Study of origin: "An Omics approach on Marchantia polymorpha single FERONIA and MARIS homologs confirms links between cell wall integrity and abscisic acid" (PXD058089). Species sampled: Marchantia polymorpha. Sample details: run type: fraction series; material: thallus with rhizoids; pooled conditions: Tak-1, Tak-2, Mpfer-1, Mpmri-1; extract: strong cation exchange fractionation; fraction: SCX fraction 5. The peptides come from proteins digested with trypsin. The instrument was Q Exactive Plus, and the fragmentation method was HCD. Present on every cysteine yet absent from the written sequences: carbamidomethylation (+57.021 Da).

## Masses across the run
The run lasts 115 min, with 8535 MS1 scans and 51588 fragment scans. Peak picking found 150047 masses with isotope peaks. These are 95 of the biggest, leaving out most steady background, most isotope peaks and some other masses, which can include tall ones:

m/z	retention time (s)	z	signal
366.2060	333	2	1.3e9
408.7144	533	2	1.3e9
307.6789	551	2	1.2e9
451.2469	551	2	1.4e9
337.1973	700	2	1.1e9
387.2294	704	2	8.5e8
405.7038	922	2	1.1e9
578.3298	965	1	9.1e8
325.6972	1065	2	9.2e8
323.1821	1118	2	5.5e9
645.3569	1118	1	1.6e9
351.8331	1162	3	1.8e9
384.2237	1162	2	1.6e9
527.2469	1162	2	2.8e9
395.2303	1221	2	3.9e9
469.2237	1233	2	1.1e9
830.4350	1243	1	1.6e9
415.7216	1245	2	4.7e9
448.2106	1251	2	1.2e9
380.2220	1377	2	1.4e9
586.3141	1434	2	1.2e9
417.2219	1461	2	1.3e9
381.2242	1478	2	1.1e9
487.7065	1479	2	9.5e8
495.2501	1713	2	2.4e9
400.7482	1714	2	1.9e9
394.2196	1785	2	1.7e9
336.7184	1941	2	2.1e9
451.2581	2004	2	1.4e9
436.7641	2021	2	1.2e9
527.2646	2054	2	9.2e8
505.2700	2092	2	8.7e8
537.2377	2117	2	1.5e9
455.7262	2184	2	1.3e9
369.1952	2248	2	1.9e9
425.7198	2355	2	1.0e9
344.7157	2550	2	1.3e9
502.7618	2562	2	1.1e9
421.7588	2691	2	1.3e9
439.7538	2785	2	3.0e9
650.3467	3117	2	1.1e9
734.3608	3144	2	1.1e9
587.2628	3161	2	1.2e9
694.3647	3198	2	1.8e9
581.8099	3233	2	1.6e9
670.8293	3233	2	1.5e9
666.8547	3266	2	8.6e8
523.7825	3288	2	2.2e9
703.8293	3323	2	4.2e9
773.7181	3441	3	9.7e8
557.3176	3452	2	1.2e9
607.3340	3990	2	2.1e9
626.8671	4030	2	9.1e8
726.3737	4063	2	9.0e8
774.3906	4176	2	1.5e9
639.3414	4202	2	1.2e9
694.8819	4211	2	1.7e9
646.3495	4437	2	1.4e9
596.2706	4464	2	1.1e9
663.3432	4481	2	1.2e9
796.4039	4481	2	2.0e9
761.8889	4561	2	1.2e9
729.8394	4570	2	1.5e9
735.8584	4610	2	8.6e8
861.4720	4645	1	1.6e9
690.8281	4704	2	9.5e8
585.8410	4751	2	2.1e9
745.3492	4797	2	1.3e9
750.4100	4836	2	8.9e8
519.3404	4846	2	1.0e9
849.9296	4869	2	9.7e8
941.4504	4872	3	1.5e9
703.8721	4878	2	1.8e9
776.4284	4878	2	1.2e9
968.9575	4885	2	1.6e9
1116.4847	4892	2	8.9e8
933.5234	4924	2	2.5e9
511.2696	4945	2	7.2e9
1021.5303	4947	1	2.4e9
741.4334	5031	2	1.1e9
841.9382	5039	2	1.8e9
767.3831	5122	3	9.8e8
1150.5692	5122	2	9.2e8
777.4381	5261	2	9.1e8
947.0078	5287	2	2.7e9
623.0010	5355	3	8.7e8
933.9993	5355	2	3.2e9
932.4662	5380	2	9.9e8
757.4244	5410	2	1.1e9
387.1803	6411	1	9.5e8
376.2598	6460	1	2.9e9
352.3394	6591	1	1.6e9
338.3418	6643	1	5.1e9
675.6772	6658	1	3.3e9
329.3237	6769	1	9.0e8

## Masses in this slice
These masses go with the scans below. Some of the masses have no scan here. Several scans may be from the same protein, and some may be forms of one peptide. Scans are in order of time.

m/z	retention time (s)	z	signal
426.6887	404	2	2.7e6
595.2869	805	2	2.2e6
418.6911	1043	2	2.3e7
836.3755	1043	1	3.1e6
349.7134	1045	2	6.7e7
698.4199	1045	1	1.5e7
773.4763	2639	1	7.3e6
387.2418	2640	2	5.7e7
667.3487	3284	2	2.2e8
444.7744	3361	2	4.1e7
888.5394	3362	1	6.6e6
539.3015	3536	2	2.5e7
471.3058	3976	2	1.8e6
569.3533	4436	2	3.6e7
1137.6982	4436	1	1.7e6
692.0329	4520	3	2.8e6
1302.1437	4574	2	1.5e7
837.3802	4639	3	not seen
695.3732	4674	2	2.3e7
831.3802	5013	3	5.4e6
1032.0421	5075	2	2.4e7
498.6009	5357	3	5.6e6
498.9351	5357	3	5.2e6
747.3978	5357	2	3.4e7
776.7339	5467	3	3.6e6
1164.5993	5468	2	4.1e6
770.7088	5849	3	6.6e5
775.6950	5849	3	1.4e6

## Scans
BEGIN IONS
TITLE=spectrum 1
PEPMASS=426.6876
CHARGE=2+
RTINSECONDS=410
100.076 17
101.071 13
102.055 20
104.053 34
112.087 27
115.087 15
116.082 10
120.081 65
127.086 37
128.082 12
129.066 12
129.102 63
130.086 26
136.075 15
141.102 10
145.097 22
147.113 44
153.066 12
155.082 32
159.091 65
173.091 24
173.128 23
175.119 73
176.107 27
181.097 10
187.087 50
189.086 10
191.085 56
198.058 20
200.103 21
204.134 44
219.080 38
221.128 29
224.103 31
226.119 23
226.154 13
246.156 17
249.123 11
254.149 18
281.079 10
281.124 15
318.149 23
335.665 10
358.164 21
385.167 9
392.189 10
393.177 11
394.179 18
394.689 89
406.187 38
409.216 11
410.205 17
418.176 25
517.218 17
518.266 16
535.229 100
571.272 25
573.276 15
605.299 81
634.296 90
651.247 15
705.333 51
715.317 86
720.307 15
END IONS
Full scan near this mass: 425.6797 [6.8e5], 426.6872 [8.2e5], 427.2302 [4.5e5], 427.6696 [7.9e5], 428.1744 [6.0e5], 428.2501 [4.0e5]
Call: M[Oxidation]AVECAR
Est. probability: 99%
Protein: T-complex protein 1 subunit beta (AXG93_1217s1050, A0A176VTZ8)
Fragment ions: 102.055 (immonium E); 104.053 (immonium M); 112.087 (immonium R-17); 155.082 (b2-64); 175.119 (y1); 191.085 (a2); 219.080 (b2); 246.156 (y2); 254.149 (b3-64); 318.149 (b3); 394.689 (precursor-64^2+); 406.187 (y3); 418.176 (precursor-17^2+); 517.218 (y4-18); 535.229 (y4); 634.296 (y5); 705.333 (y6)

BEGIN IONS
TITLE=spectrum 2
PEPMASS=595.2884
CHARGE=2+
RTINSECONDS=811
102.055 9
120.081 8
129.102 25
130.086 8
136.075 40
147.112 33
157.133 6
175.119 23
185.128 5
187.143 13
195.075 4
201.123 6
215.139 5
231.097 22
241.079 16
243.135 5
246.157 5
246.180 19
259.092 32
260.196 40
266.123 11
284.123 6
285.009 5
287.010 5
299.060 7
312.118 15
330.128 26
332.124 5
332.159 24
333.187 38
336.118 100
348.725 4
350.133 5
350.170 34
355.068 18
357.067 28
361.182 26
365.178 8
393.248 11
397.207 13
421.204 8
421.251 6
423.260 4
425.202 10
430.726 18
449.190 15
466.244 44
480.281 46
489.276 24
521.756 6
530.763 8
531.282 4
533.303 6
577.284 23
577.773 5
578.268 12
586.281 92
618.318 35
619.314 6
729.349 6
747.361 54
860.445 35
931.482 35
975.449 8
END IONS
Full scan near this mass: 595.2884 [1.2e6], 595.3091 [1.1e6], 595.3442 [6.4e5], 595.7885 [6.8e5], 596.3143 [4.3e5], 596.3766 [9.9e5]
Call: EEALEEKGER
Est. probability: 99%
Protein: T-complex protein 1 subunit beta (AXG93_1217s1050, A0A176VTZ8)
Fragment ions: 102.055 (a1); 157.133 (int(AL-28)); 175.119 (y1); 185.128 (int(AL)); 215.139 (int(LE-28)); 231.097 (a2); 241.079 (b2-18); 243.135 (int(LE)); 259.092 (b2); 312.118 (b3-18); 330.128 (b3); 361.182 (y3); 365.178 (y6-18^2+); 425.202 (b4-18); 430.726 (y7^2+); 466.244 (y8^2+); 489.276 (y4); 521.756 (y9-18^2+); 530.763 (y9^2+); 586.281 (precursor-18^2+); 618.318 (y5); 729.349 (y6-18); 747.361 (y6); 860.445 (y7); 931.482 (y8)

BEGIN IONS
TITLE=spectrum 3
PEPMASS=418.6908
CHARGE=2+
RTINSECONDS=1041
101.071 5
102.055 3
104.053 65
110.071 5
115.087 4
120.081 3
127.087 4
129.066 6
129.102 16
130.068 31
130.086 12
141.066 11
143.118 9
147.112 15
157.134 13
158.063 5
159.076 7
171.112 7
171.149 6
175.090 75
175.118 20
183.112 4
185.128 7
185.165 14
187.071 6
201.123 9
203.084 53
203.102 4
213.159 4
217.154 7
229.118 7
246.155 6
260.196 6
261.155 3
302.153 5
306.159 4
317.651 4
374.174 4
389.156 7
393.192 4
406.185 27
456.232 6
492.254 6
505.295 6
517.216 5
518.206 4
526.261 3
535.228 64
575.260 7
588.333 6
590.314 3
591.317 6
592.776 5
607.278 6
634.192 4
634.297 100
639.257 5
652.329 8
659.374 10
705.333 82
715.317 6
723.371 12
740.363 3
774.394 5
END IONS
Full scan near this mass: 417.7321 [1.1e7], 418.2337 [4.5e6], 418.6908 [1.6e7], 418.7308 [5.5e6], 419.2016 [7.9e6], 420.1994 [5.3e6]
Compared with scan 1, the neutral mass is about 15.99 Da lighter. Recurring here: that scan's y1, y2, y3, y4, y5 and y6. Moved by the same mass: that scan's b2 to 203.084, b3 to 302.153.
Call: MAVECAR
Est. probability: 99%
Protein: T-complex protein 1 subunit beta (AXG93_1217s1050, A0A176VTZ8)
Fragment ions: 102.055 (immonium E); 104.053 (immonium M); 143.118 (int(AV-28)); 171.112 (int(AV)); 175.090 (a2); 175.118 (y1); 201.123 (int(VE-28)); 203.084 (b2); 229.118 (int(VE)); 246.155 (y2); 302.153 (b3); 317.651 (y5^2+); 389.156 (y3-17); 406.185 (y3); 517.216 (y4-18); 518.206 (y4-17); 535.228 (y4); 634.297 (y5); 705.333 (y6)

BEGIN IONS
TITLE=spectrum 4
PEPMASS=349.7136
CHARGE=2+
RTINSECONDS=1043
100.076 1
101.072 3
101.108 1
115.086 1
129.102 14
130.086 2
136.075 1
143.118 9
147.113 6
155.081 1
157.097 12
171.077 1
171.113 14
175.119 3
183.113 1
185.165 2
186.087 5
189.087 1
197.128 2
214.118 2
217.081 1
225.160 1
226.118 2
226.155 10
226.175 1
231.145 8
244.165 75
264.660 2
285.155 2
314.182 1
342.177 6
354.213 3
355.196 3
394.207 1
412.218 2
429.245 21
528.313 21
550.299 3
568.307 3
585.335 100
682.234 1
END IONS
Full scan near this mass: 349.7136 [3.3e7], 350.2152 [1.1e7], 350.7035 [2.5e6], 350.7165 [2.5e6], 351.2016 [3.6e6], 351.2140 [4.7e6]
Call: IGVGQPK
Est. probability: 99%
Protein: T-complex protein 1 subunit beta (AXG93_1217s1050, A0A176VTZ8)
Fragment ions: 101.072 (immonium Q); 101.108 (immonium K); 129.102 (y1-18); 130.086 (y1-17); 143.118 (a2); 147.113 (y1); 157.097 (int(GV)); 171.113 (b2); 186.087 (int(GQ)); 214.118 (int(GVG)); 226.118 (int(QP)); 226.155 (y2-18); 244.165 (y2); 264.660 (y5^2+); 285.155 (int(VGQ)); 342.177 (int(GVGQ)); 354.213 (y3-18); 355.196 (y3-17); 412.218 (y4-17); 429.245 (y4); 528.313 (y5); 568.307 (y6-17); 585.335 (y6)

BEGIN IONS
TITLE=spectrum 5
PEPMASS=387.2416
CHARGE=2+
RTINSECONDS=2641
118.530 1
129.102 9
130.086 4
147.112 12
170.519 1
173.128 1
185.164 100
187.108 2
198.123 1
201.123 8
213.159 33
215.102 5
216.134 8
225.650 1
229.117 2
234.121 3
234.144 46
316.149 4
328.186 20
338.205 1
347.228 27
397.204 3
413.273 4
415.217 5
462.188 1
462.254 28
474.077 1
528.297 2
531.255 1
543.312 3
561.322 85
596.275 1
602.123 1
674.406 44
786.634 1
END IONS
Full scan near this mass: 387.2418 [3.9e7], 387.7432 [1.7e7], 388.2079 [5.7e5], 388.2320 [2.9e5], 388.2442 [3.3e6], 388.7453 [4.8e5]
Call: VLVDISK
Est. probability: 99%
Protein: T-complex protein 1 subunit beta (AXG93_1217s1050, A0A176VTZ8)
Fragment ions: 129.102 (y1-18); 130.086 (y1-17); 147.112 (y1); 173.128 (int(IS-28)); 185.164 (a2); 187.108 (int(VD-28)); 201.123 (int(IS)); 213.159 (b2); 215.102 (int(VD)); 216.134 (y2-18); 229.117 (int(DI)); 234.144 (y2); 316.149 (int(DIS)); 328.186 (int(LVD)); 347.228 (y3); 415.217 (int(VDIS)); 462.254 (y4); 543.312 (y5-18); 561.322 (y5); 674.406 (y6)

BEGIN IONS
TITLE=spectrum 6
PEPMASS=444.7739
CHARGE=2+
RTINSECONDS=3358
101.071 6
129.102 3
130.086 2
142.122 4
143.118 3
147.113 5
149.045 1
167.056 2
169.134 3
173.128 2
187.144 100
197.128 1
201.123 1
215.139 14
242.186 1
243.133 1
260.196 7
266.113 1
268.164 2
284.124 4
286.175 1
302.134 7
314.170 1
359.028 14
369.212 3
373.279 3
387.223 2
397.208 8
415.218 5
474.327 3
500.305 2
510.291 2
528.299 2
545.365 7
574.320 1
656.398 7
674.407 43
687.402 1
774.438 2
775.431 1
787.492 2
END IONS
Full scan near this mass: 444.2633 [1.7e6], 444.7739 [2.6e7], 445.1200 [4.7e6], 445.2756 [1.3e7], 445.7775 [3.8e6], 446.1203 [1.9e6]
Call: TIEATLLK
Est. probability: 99%
Protein: Uncharacterized protein (Mp_1g00250, A0AAF6AJW5)
Fragment ions: 129.102 (y1-18); 130.086 (y1-17); 147.113 (y1); 187.144 (a2); 197.128 (b2-18); 215.139 (b2); 242.186 (y2-18); 243.133 (int(IE)); 260.196 (y2); 268.164 (int(ATL-18)); 284.124 (int(EAT-18)); 286.175 (int(ATL)); 302.134 (int(EAT)); 314.170 (int(IEA)); 373.279 (y3); 387.223 (a4); 397.208 (b4-18); 415.218 (b4); 474.327 (y4); 545.365 (y5); 656.398 (y6-18); 674.407 (y6); 787.492 (y7)

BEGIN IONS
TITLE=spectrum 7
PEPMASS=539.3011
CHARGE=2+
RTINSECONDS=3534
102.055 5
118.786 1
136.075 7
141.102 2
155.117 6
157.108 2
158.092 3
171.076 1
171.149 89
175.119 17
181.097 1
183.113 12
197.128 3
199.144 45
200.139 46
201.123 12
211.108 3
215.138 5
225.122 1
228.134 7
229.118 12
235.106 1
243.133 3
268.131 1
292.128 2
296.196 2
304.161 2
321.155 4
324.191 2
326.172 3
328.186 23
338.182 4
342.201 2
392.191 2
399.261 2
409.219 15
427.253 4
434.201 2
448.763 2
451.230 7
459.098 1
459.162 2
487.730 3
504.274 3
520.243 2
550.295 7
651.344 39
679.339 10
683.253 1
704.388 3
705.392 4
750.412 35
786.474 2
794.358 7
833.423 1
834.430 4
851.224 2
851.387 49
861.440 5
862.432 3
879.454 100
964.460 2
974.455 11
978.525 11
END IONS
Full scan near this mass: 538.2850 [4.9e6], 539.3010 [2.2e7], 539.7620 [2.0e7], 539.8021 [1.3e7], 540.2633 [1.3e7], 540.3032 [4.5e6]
Call: VVEVIEAYR
Est. probability: 99%
Protein: Uncharacterized protein (Mp_1g00250, A0AAF6AJW5)
Fragment ions: 102.055 (immonium E); 136.075 (immonium Y); 157.108 (y1-18); 158.092 (y1-17); 171.149 (a2); 175.119 (y1); 199.144 (b2); 201.123 (int(VE-28)); 211.108 (int(VE-18)); 215.138 (int(IE-28)); 225.122 (int(IE-18)); 229.118 (int(VE)); 235.106 (int(AY)); 243.133 (int(IE)); 321.155 (y2-17); 324.191 (int(EVI-18)); 326.172 (y5^2+); 328.186 (b3); 338.182 (y2); 342.201 (int(EVI)); 392.191 (y3-17); 399.261 (a4); 409.219 (y3); 427.253 (b4); 651.344 (y5); 750.412 (y6); 861.440 (y7-18); 862.432 (y7-17); 879.454 (y7); 978.525 (y8)
Probably mixed in: NLGDEVFER (2+, m/z 539.76): 228.134 (b2); 304.161 (y2); 451.230 (y3); 550.295 (y4); 679.339 (y5); 851.387 (y7)

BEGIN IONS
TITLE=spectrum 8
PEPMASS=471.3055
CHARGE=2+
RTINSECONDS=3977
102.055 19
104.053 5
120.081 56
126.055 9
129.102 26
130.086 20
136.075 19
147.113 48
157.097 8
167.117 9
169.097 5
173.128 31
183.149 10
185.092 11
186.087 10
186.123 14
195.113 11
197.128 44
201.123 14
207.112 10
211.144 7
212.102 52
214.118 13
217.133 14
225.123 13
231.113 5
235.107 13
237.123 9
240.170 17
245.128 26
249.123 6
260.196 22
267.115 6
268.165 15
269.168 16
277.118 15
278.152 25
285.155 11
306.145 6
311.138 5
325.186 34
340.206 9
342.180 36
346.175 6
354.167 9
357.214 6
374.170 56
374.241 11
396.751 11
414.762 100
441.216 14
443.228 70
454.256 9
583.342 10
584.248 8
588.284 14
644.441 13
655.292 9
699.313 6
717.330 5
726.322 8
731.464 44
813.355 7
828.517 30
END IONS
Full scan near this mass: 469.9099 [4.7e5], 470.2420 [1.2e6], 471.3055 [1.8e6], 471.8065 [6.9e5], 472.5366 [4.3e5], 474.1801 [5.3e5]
Call: IPSTLALVK
Est. probability: 90%
Protein: 3-hydroxyacyl-CoA dehydrogenase (Mp_5g06190, A0AAF6BFH7)
Fragment ions: 129.102 (y1-18); 130.086 (y1-17); 147.113 (y1); 183.149 (a2); 211.144 (b2); 414.762 (y8^2+); 583.342 (b6); 731.464 (y7); 828.517 (y8)

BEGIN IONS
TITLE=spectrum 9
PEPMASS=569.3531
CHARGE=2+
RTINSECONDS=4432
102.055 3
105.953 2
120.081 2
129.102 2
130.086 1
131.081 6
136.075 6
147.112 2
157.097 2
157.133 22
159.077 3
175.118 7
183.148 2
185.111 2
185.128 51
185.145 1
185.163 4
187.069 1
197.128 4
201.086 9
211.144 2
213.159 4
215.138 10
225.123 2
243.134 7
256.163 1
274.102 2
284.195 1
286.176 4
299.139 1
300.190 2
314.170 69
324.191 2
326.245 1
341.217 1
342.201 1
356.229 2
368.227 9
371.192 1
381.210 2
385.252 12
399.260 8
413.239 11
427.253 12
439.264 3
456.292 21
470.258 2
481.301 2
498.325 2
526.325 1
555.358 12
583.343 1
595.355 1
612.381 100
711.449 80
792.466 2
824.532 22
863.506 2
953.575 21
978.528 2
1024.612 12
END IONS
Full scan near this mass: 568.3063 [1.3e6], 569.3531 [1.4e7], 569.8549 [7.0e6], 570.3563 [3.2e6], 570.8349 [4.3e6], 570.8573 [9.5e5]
Call: IAEIVGVAPIR
Est. probability: 99%
Protein: Uncharacterized protein (Mp_1g00250, A0AAF6AJW5)
Fragment ions: 102.055 (immonium E); 129.102 (int(VG-28)); 157.097 (int(VG)); 157.133 (a2); 175.118 (y1); 183.148 (int(PI-28)); 185.128 (b2); 185.163 (int(IV-28)); 201.086 (int(AE)); 211.144 (int(PI)); 213.159 (int(IV)); 215.138 (int(EI-28)); 225.123 (int(EI-18)); 243.134 (int(EI)); 256.163 (int(VGV)); 286.176 (a3); 314.170 (b3); 324.191 (int(EIV-18)); 342.201 (int(EIV)); 356.229 (y7^2+); 368.227 (y3-17); 385.252 (y3); 399.260 (a4); 413.239 (int(AEIV)); 427.253 (b4); 439.264 (y4-17); 456.292 (y4); 498.325 (a5); 526.325 (b5); 555.358 (y5); 583.343 (b6); 595.355 (y6-17); 612.381 (y6); 711.449 (y7); 824.532 (y8); 953.575 (y9); 1024.612 (y10)

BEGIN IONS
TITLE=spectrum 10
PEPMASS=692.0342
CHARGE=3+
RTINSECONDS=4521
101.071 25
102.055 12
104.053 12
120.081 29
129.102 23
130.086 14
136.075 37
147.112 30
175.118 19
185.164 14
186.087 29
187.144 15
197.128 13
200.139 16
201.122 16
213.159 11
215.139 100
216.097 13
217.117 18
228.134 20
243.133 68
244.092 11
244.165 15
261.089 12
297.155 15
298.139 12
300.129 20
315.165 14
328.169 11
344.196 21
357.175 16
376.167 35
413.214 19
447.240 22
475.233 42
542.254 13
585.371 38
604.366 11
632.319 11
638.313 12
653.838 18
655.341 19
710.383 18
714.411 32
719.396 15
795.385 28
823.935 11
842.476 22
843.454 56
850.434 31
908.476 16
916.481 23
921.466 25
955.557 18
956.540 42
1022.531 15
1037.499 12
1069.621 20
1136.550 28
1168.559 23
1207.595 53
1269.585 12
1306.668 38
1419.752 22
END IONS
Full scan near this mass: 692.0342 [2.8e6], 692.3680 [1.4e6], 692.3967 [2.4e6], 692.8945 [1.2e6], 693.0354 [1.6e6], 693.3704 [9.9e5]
Call: IENANILVANTAMDTDKIK
Est. probability: 99%
Protein: T-complex protein 1 subunit beta (AXG93_1217s1050, A0A176VTZ8)
Fragment ions: 102.055 (immonium E); 104.053 (immonium M); 129.102 (y1-18); 130.086 (y1-17); 147.112 (y1); 215.139 (a2); 243.133 (b2); 300.129 (int(NAN)); 357.175 (b3); 413.214 (int(NANI)); 542.254 (b5); 604.366 (y5); 638.313 (b6-17); 653.838 (y12^2+); 655.341 (b6); 710.383 (y13^2+); 719.396 (y6); 823.935 (y15^2+); 850.434 (y7); 916.481 (y17^2+); 921.466 (y8); 1022.531 (y9); 1136.550 (y10); 1207.595 (y11); 1306.668 (y12); 1419.752 (y13)

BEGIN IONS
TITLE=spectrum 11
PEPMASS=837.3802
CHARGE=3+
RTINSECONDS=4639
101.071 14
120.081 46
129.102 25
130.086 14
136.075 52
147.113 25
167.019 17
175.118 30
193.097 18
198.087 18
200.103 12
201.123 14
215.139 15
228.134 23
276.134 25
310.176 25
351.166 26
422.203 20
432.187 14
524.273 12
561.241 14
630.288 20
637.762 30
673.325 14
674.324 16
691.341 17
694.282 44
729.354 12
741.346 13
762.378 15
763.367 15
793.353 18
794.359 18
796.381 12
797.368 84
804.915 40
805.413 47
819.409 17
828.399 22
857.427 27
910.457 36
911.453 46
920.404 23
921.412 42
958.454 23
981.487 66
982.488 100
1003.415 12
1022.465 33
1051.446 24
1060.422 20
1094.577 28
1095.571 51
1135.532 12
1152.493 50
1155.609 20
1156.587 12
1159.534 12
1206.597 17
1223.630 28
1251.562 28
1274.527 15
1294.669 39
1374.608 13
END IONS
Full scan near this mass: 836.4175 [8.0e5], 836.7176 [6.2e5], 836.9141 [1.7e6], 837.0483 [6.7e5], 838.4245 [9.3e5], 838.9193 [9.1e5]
Call: AAHFSDDSTAGVDVITGAVGDM[Oxidation]EAR at M+2
Est. probability: 90%
Protein: T-complex protein 1 subunit beta (AXG93_1217s1050, A0A176VTZ8)
Fragment ions: 120.081 (immonium F); 175.118 (y1); 630.288 (y6-64); 637.762 (b13^2+); 694.282 (y6); 729.354 (y7-64); 793.353 (y7); 794.359 (b16^2+); 921.412 (y9); 958.454 (y10-64); 1003.415 (b10); 1022.465 (y10); 1060.422 (b11); 1135.532 (y11); 1274.527 (b13)

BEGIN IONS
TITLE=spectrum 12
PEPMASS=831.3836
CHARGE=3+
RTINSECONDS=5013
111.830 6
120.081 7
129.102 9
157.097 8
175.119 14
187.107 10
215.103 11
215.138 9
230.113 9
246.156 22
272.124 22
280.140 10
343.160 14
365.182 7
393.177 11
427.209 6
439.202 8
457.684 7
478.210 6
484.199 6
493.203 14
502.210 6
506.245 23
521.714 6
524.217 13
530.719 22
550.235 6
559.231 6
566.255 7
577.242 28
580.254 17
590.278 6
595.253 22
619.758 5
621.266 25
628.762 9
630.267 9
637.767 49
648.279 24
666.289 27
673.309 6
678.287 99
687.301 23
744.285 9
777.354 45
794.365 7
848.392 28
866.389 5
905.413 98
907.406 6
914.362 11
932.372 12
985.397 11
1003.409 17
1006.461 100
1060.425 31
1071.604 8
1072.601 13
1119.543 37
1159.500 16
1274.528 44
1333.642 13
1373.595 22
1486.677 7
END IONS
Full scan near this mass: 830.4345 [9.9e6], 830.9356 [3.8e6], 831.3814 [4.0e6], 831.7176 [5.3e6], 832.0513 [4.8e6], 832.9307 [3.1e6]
Call: AAHFSDDSTAGVDVITGAVGDMEAR
Est. probability: 99%
Protein: T-complex protein 1 subunit beta (AXG93_1217s1050, A0A176VTZ8)
Fragment ions: 120.081 (immonium F); 129.102 (int(GV-28)); 157.097 (int(GV)); 175.119 (y1); 187.107 (int(VD-28)); 215.103 (int(VD)); 215.138 (int(IT)); 230.113 (int(TAG)); 246.156 (y2); 272.124 (int(GVD)); 280.140 (b3); 343.160 (int(AGVD)); 427.209 (b4); 457.684 (b9-18^2+); 493.203 (b10-18^2+); 502.210 (b10^2+); 521.714 (b11-18^2+); 530.719 (b11^2+); 580.254 (b12^2+); 621.266 (y5); 628.762 (b13-18^2+); 637.767 (b13^2+); 678.287 (y6); 687.301 (b14^2+); 777.354 (y7); 794.365 (b16^2+); 848.392 (y8); 905.413 (y9); 914.362 (b9-18); 932.372 (b9); 985.397 (b10-18); 1003.409 (b10); 1006.461 (y10); 1060.425 (b11); 1119.543 (y11); 1159.500 (b12); 1274.528 (b13); 1333.642 (y13); 1373.595 (b14); 1486.677 (b15)

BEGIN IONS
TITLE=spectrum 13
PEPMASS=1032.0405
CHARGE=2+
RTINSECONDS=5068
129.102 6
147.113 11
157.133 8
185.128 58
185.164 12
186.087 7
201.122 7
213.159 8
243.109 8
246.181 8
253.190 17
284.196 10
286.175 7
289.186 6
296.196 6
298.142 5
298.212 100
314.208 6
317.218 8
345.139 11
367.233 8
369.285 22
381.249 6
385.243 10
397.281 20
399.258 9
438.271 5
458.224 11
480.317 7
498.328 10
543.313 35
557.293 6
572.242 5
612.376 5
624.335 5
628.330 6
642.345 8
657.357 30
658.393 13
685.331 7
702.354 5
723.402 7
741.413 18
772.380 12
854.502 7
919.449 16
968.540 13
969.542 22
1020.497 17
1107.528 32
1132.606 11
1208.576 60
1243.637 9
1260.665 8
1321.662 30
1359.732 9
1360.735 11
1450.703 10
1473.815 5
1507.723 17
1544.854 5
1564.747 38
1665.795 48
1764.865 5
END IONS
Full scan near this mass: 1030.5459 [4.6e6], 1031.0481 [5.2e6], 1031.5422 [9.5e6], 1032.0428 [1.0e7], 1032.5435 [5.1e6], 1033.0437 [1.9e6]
Call: LALVTGGEITSTFDNPEAVK at M+1
Est. probability: 99%
Protein: T-complex protein 1 subunit beta (AXG93_1217s1050, A0A176VTZ8)
Fragment ions: 129.102 (y1-18); 147.113 (y1); 157.133 (a2); 185.128 (b2); 185.164 (int(LV-28)); 201.122 (int(VT)); 213.159 (int(LV)); 246.181 (y2); 284.196 (int(ALV)); 296.196 (int(LVT-18)); 298.142 (int(PEA)); 298.212 (b3); 314.208 (int(LVT)); 317.218 (y3); 345.139 (int(TGGE)); 369.285 (a4); 385.243 (int(ALVT)); 397.281 (b4); 480.317 (b5-18); 498.328 (b5); 543.313 (y5); 612.376 (b7); 657.357 (y6); 723.402 (b8-18); 741.413 (b8); 772.380 (y7); 854.502 (b9); 919.449 (y8); 1020.497 (y9); 1107.528 (y10); 1208.576 (y11); 1321.662 (y12); 1450.703 (y13); 1507.723 (y14); 1564.747 (y15); 1665.795 (y16); 1764.865 (y17)

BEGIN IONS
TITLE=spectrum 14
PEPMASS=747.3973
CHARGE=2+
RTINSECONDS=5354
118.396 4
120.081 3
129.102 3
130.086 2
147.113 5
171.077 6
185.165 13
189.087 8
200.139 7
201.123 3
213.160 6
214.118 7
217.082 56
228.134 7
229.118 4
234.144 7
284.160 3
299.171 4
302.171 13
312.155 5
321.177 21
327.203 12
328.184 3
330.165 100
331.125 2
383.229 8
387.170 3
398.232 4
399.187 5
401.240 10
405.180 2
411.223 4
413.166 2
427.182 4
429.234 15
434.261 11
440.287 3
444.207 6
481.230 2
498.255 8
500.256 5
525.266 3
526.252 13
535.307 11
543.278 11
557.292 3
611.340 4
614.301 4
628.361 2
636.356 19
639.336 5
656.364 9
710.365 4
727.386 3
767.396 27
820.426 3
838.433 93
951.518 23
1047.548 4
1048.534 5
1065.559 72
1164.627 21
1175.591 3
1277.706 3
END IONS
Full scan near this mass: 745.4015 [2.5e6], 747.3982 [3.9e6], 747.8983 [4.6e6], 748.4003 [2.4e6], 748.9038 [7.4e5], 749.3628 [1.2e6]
Call: TDLVNIAMTTLSSK
Est. probability: 99%
Protein: T-complex protein 1 subunit beta (AXG93_1217s1050, A0A176VTZ8)
Fragment ions: 129.102 (y1-18); 130.086 (y1-17); 147.113 (y1); 185.165 (int(LV-28)); 189.087 (a2); 200.139 (int(NI-28)); 201.123 (int(LS)); 213.160 (int(LV)); 214.118 (int(VN)); 217.082 (b2); 228.134 (int(NI)); 229.118 (int(DL)); 234.144 (y2); 299.171 (int(NIA)); 302.171 (a3); 312.155 (b3-18); 321.177 (y3); 327.203 (int(LVN)); 328.184 (int(DLV)); 330.165 (b3); 401.240 (a4); 405.180 (int(AMTT)); 411.223 (b4-18); 429.234 (b4); 434.261 (y4); 440.287 (int(LVNI)); 525.266 (b5-18); 526.252 (b5-17); 535.307 (y5); 543.278 (b5); 636.356 (y6); 639.336 (b6-17); 656.364 (b6); 710.365 (b7-17); 767.396 (y7); 820.426 (y8-18); 838.433 (y8); 951.518 (y9); 1047.548 (y10-18); 1048.534 (y10-17); 1065.559 (y10); 1164.627 (y11); 1277.706 (y12)

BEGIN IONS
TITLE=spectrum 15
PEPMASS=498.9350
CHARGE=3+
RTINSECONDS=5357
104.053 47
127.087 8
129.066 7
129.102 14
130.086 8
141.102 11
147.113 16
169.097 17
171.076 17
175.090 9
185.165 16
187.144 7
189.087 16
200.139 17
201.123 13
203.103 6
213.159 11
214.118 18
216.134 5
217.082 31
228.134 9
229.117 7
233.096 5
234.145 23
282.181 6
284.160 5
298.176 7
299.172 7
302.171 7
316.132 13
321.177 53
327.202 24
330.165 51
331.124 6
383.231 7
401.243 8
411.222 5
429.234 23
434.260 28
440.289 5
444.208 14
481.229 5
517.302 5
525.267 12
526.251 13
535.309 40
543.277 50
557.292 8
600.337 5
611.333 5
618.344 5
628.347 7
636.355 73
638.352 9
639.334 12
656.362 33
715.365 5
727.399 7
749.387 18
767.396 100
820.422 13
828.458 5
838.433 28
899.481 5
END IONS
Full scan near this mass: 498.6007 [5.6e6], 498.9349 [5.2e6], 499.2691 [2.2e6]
Call: TDLVNIAMTTLSSK at M+1
Est. probability: 99%
Protein: T-complex protein 1 subunit beta (AXG93_1217s1050, A0A176VTZ8)
Fragment ions: 104.053 (immonium M); 129.102 (y1-18); 130.086 (y1-17); 147.113 (y1); 185.165 (int(LV-28)); 189.087 (a2); 200.139 (int(NI-28)); 201.123 (int(LS)); 203.103 (int(TT)); 213.159 (int(LV)); 214.118 (int(VN)); 216.134 (y2-18); 217.082 (b2); 228.134 (int(NI)); 229.117 (int(DL)); 233.096 (int(MT)); 234.145 (y2); 299.172 (int(NIA)); 302.171 (a3); 321.177 (y3); 327.202 (int(LVN)); 330.165 (b3); 411.222 (b4-18); 429.234 (b4); 434.260 (y4); 440.289 (int(LVNI)); 517.302 (y5-18); 525.267 (b5-18); 526.251 (b5-17); 535.309 (y5); 543.277 (b5); 618.344 (y6-18); 636.355 (y6); 638.352 (b6-18); 639.334 (b6-17); 656.362 (b6); 727.399 (b7); 749.387 (y7-18); 767.396 (y7); 820.422 (y8-18); 838.433 (y8)

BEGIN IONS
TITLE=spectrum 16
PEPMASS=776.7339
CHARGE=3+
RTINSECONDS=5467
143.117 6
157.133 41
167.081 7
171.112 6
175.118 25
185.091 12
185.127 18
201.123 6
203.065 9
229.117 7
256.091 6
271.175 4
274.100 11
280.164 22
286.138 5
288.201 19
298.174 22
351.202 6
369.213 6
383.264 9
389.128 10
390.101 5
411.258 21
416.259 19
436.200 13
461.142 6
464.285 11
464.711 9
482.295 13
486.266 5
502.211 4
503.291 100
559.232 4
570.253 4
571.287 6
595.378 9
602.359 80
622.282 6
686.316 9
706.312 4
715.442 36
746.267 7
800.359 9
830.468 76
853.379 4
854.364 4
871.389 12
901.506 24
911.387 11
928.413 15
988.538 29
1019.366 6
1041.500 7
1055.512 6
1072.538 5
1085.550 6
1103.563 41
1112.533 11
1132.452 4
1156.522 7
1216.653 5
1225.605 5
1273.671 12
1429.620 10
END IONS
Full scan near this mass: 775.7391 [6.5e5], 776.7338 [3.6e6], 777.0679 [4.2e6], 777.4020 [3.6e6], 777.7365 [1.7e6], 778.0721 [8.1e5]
Call: AIPSIICDNAGLDSADLVSQLR
Est. probability: 99%
Protein: T-complex protein 1 subunit beta (AXG93_1217s1050, A0A176VTZ8)
Fragment ions: 143.117 (int(GL-28)); 157.133 (a2); 167.081 (int(PS-18)); 171.112 (int(GL)); 175.118 (y1); 185.091 (int(PS)); 185.127 (b2); 201.123 (int(SI)); 203.065 (int(DS)); 229.117 (int(LD)); 256.091 (int(DSA-18)); 271.175 (y2-17); 274.100 (int(DSA)); 280.164 (int(IPS-18)); 286.138 (int(GLD)); 288.201 (y2); 298.174 (int(IPS)); 351.202 (b4-18); 369.213 (b4); 389.128 (int(DSAD)); 411.258 (int(IPSI)); 416.259 (y3); 461.142 (int(CDNA)); 464.285 (b5-18); 482.295 (b5); 486.266 (y4-17); 503.291 (y4); 571.287 (int(PSIIC)); 595.378 (b6); 602.359 (y5); 686.316 (int(PSIICD)); 715.442 (y6); 830.468 (y7); 901.506 (y8); 988.538 (y9); 1055.512 (b10); 1072.538 (y20^2+); 1085.550 (y10-18); 1103.563 (y10); 1112.533 (b11); 1216.653 (y11); 1273.671 (y12)

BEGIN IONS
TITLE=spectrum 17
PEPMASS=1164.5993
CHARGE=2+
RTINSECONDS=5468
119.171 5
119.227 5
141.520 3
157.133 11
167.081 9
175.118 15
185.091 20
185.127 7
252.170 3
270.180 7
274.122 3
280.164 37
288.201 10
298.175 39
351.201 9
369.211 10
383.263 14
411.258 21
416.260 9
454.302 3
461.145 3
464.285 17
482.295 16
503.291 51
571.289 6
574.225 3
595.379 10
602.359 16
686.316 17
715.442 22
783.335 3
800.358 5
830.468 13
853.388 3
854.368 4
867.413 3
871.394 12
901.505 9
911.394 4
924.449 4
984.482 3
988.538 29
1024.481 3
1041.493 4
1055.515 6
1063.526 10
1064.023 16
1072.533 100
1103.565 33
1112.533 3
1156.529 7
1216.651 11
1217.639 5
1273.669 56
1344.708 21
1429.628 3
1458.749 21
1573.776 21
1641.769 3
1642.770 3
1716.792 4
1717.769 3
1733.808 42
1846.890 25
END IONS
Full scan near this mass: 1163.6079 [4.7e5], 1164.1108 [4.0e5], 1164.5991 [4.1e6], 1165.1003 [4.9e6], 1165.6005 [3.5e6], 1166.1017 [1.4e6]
The same neutral mass as scan 16, in a different charge state and at about the same time. The peaks in common include scan 16's y6, y7, y8, y9, y10, y11, y12 and y20^2+.
Call: AIPSIICDNAGLDSADLVSQLR
Est. probability: 99%
Protein: T-complex protein 1 subunit beta (AXG93_1217s1050, A0A176VTZ8)
Fragment ions: 157.133 (a2); 167.081 (int(PS-18)); 175.118 (y1); 185.091 (int(PS)); 185.127 (b2); 274.122 (int(IC)); 280.164 (int(IPS-18)); 288.201 (y2); 298.175 (int(IPS)); 351.201 (b4-18); 369.211 (b4); 411.258 (int(IPSI)); 416.260 (y3); 454.302 (a5); 461.145 (int(CDNA)); 464.285 (b5-18); 482.295 (b5); 503.291 (y4); 571.289 (int(PSIIC)); 595.379 (b6); 602.359 (y5); 686.316 (int(PSIICD)); 715.442 (y6); 830.468 (y7); 867.413 (y16^2+); 901.505 (y8); 984.482 (b9); 988.538 (y9); 1055.515 (b10); 1063.526 (y20-18^2+); 1064.023 (y20-17^2+); 1072.533 (y20^2+); 1103.565 (y10); 1112.533 (b11); 1216.651 (y11); 1273.669 (y12); 1344.708 (y13); 1458.749 (y14); 1573.776 (y15); 1716.792 (y16-17); 1733.808 (y16); 1846.890 (y17)

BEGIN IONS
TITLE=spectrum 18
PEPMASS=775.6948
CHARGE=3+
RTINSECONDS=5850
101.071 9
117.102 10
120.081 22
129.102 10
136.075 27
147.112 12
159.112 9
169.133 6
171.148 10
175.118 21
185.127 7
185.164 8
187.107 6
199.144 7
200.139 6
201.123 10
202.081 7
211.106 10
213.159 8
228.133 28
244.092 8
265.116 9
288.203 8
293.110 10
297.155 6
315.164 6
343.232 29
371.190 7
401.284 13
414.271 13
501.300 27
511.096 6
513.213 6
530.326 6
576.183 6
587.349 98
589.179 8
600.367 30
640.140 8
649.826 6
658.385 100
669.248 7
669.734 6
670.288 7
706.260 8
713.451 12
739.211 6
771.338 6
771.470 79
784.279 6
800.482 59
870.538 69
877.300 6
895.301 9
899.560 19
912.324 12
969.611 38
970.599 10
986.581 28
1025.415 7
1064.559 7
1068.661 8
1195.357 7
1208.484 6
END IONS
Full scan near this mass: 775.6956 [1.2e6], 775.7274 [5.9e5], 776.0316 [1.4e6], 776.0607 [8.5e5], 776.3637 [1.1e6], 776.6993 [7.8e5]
Call: VQDDEVGDGTTSVVVLAGELLR with an iron(III) ion in place of three protons (+52.911 Da) (unlocalised)
Est. probability: 90%
Protein: T-complex protein 1 subunit beta (AXG93_1217s1050, A0A176VTZ8)
Fragment ions: 101.071 (immonium Q); 159.112 (int(SV-28)); 171.148 (int(VV-28)); 175.118 (y1); 185.127 (int(LA)); 185.164 (int(VL-28)); 187.107 (int(SV)); 199.144 (int(VV)); 200.139 (a2); 211.106 (b2-17); 213.159 (int(VL)); 228.133 (b2); 244.092 (int(QD)); 288.203 (y2); 315.164 (a3); 371.190 (int(LAGE)); 401.284 (y3); 511.096 (b4); 530.326 (y4); 587.349 (y5); 640.140 (b5); 658.385 (y6); 739.211 (b6); 771.470 (y7); 870.538 (y8); 969.611 (y9)

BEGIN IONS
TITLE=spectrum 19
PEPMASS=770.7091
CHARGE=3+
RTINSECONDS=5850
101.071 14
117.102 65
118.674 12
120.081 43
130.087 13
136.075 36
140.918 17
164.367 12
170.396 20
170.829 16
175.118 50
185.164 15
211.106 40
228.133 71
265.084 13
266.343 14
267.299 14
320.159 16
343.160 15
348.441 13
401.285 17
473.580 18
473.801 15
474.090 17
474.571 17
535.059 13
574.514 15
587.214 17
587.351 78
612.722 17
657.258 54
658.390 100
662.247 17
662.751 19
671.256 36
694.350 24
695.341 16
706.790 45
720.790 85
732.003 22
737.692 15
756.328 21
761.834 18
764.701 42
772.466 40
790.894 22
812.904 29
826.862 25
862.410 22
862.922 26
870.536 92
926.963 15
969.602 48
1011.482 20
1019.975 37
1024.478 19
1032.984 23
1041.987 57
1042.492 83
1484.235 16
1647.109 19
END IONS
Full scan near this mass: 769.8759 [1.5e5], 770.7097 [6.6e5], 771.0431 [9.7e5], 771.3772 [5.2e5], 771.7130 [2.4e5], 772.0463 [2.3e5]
Call: VQDDEVGDGTTSVVVLAGELLR with a calcium ion in place of two protons (+37.947 Da) (unlocalised)
Est. probability: 40%
Protein: T-complex protein 1 subunit beta (AXG93_1217s1050, A0A176VTZ8), if the peptide is right
Fragment ions: 101.071 (immonium Q); 175.118 (y1); 211.106 (b2-17); 228.133 (b2); 343.160 (b3); 401.285 (y3); 587.351 (y5); 658.390 (y6); 764.701 (precursor-18^3+); 812.904 (y16^2+); 870.536 (y8); 926.963 (y18^2+); 969.602 (y9); 1032.984 (y20-18^2+); 1041.987 (y20^2+); 1042.492 (y20^2+ isotope)

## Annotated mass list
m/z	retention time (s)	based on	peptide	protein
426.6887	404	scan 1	M[Oxidation]AVECAR	T-complex protein 1 subunit beta (A0A176VTZ8)
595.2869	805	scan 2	EEALEEKGER	T-complex protein 1 subunit beta (A0A176VTZ8)
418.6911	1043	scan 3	MAVECAR	T-complex protein 1 subunit beta (A0A176VTZ8)
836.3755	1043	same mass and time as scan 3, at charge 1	MAVECAR	T-complex protein 1 subunit beta (A0A176VTZ8)
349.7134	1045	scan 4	IGVGQPK	T-complex protein 1 subunit beta (A0A176VTZ8)
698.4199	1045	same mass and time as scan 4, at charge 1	IGVGQPK	T-complex protein 1 subunit beta (A0A176VTZ8)
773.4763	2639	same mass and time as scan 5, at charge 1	VLVDISK	T-complex protein 1 subunit beta (A0A176VTZ8)
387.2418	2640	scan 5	VLVDISK	T-complex protein 1 subunit beta (A0A176VTZ8)
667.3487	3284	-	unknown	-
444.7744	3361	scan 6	TIEATLLK	Uncharacterized protein (A0AAF6AJW5)
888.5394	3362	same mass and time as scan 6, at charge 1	TIEATLLK	Uncharacterized protein (A0AAF6AJW5)
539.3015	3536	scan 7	VVEVIEAYR	Uncharacterized protein (A0AAF6AJW5)
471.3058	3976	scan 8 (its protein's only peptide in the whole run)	IPSTLALVK	3-hydroxyacyl-CoA dehydrogenase (A0AAF6BFH7) (rests on one peptide)
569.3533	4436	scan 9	IAEIVGVAPIR	Uncharacterized protein (A0AAF6AJW5)
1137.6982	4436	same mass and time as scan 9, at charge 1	IAEIVGVAPIR	Uncharacterized protein (A0AAF6AJW5)
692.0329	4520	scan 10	IENANILVANTAMDTDKIK	T-complex protein 1 subunit beta (A0A176VTZ8)
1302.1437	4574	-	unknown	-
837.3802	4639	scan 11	AAHFSDDSTAGVDVITGAVGDM[Oxidation]EAR at M+2	T-complex protein 1 subunit beta (A0A176VTZ8)
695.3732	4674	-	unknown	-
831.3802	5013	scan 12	AAHFSDDSTAGVDVITGAVGDMEAR	T-complex protein 1 subunit beta (A0A176VTZ8)
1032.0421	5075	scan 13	LALVTGGEITSTFDNPEAVK at M+1	T-complex protein 1 subunit beta (A0A176VTZ8)
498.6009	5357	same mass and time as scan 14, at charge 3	TDLVNIAMTTLSSK	T-complex protein 1 subunit beta (A0A176VTZ8)
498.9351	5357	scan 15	TDLVNIAMTTLSSK at M+1	T-complex protein 1 subunit beta (A0A176VTZ8)
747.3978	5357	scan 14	TDLVNIAMTTLSSK	T-complex protein 1 subunit beta (A0A176VTZ8)
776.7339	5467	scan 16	AIPSIICDNAGLDSADLVSQLR	T-complex protein 1 subunit beta (A0A176VTZ8)
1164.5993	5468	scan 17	AIPSIICDNAGLDSADLVSQLR	T-complex protein 1 subunit beta (A0A176VTZ8)
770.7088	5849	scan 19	VQDDEVGDGTTSVVVLAGELLR and a calcium ion in place of two protons (+37.947 Da), position not fixed by the fragments (only a guess)	T-complex protein 1 subunit beta (A0A176VTZ8), if the peptide is right
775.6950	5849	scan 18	VQDDEVGDGTTSVVVLAGELLR + an iron(III) ion in place of three protons (+52.911 Da) (site open)	T-complex protein 1 subunit beta (A0A176VTZ8)

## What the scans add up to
- Scans 1, 2, 3, 4, 5, 10, 11, 12, 13, 14, 15, 16, 17 and 18: 10 peptides of T-complex protein 1 subunit beta (AXG93_1217s1050, A0A176VTZ8). These scans cover residues 60-69, 129-157, 178-184, 203-216, 270-276, 278-296, 369-388 and 491-537 of its 578 residues. Scan 19 may belong here too.
- Scans 6, 7 and 9: 3 peptides of Uncharacterized protein (Mp_1g00250, A0AAF6AJW5). These scans cover residues 113-123, 159-166 and 223-231 of its 272 residues.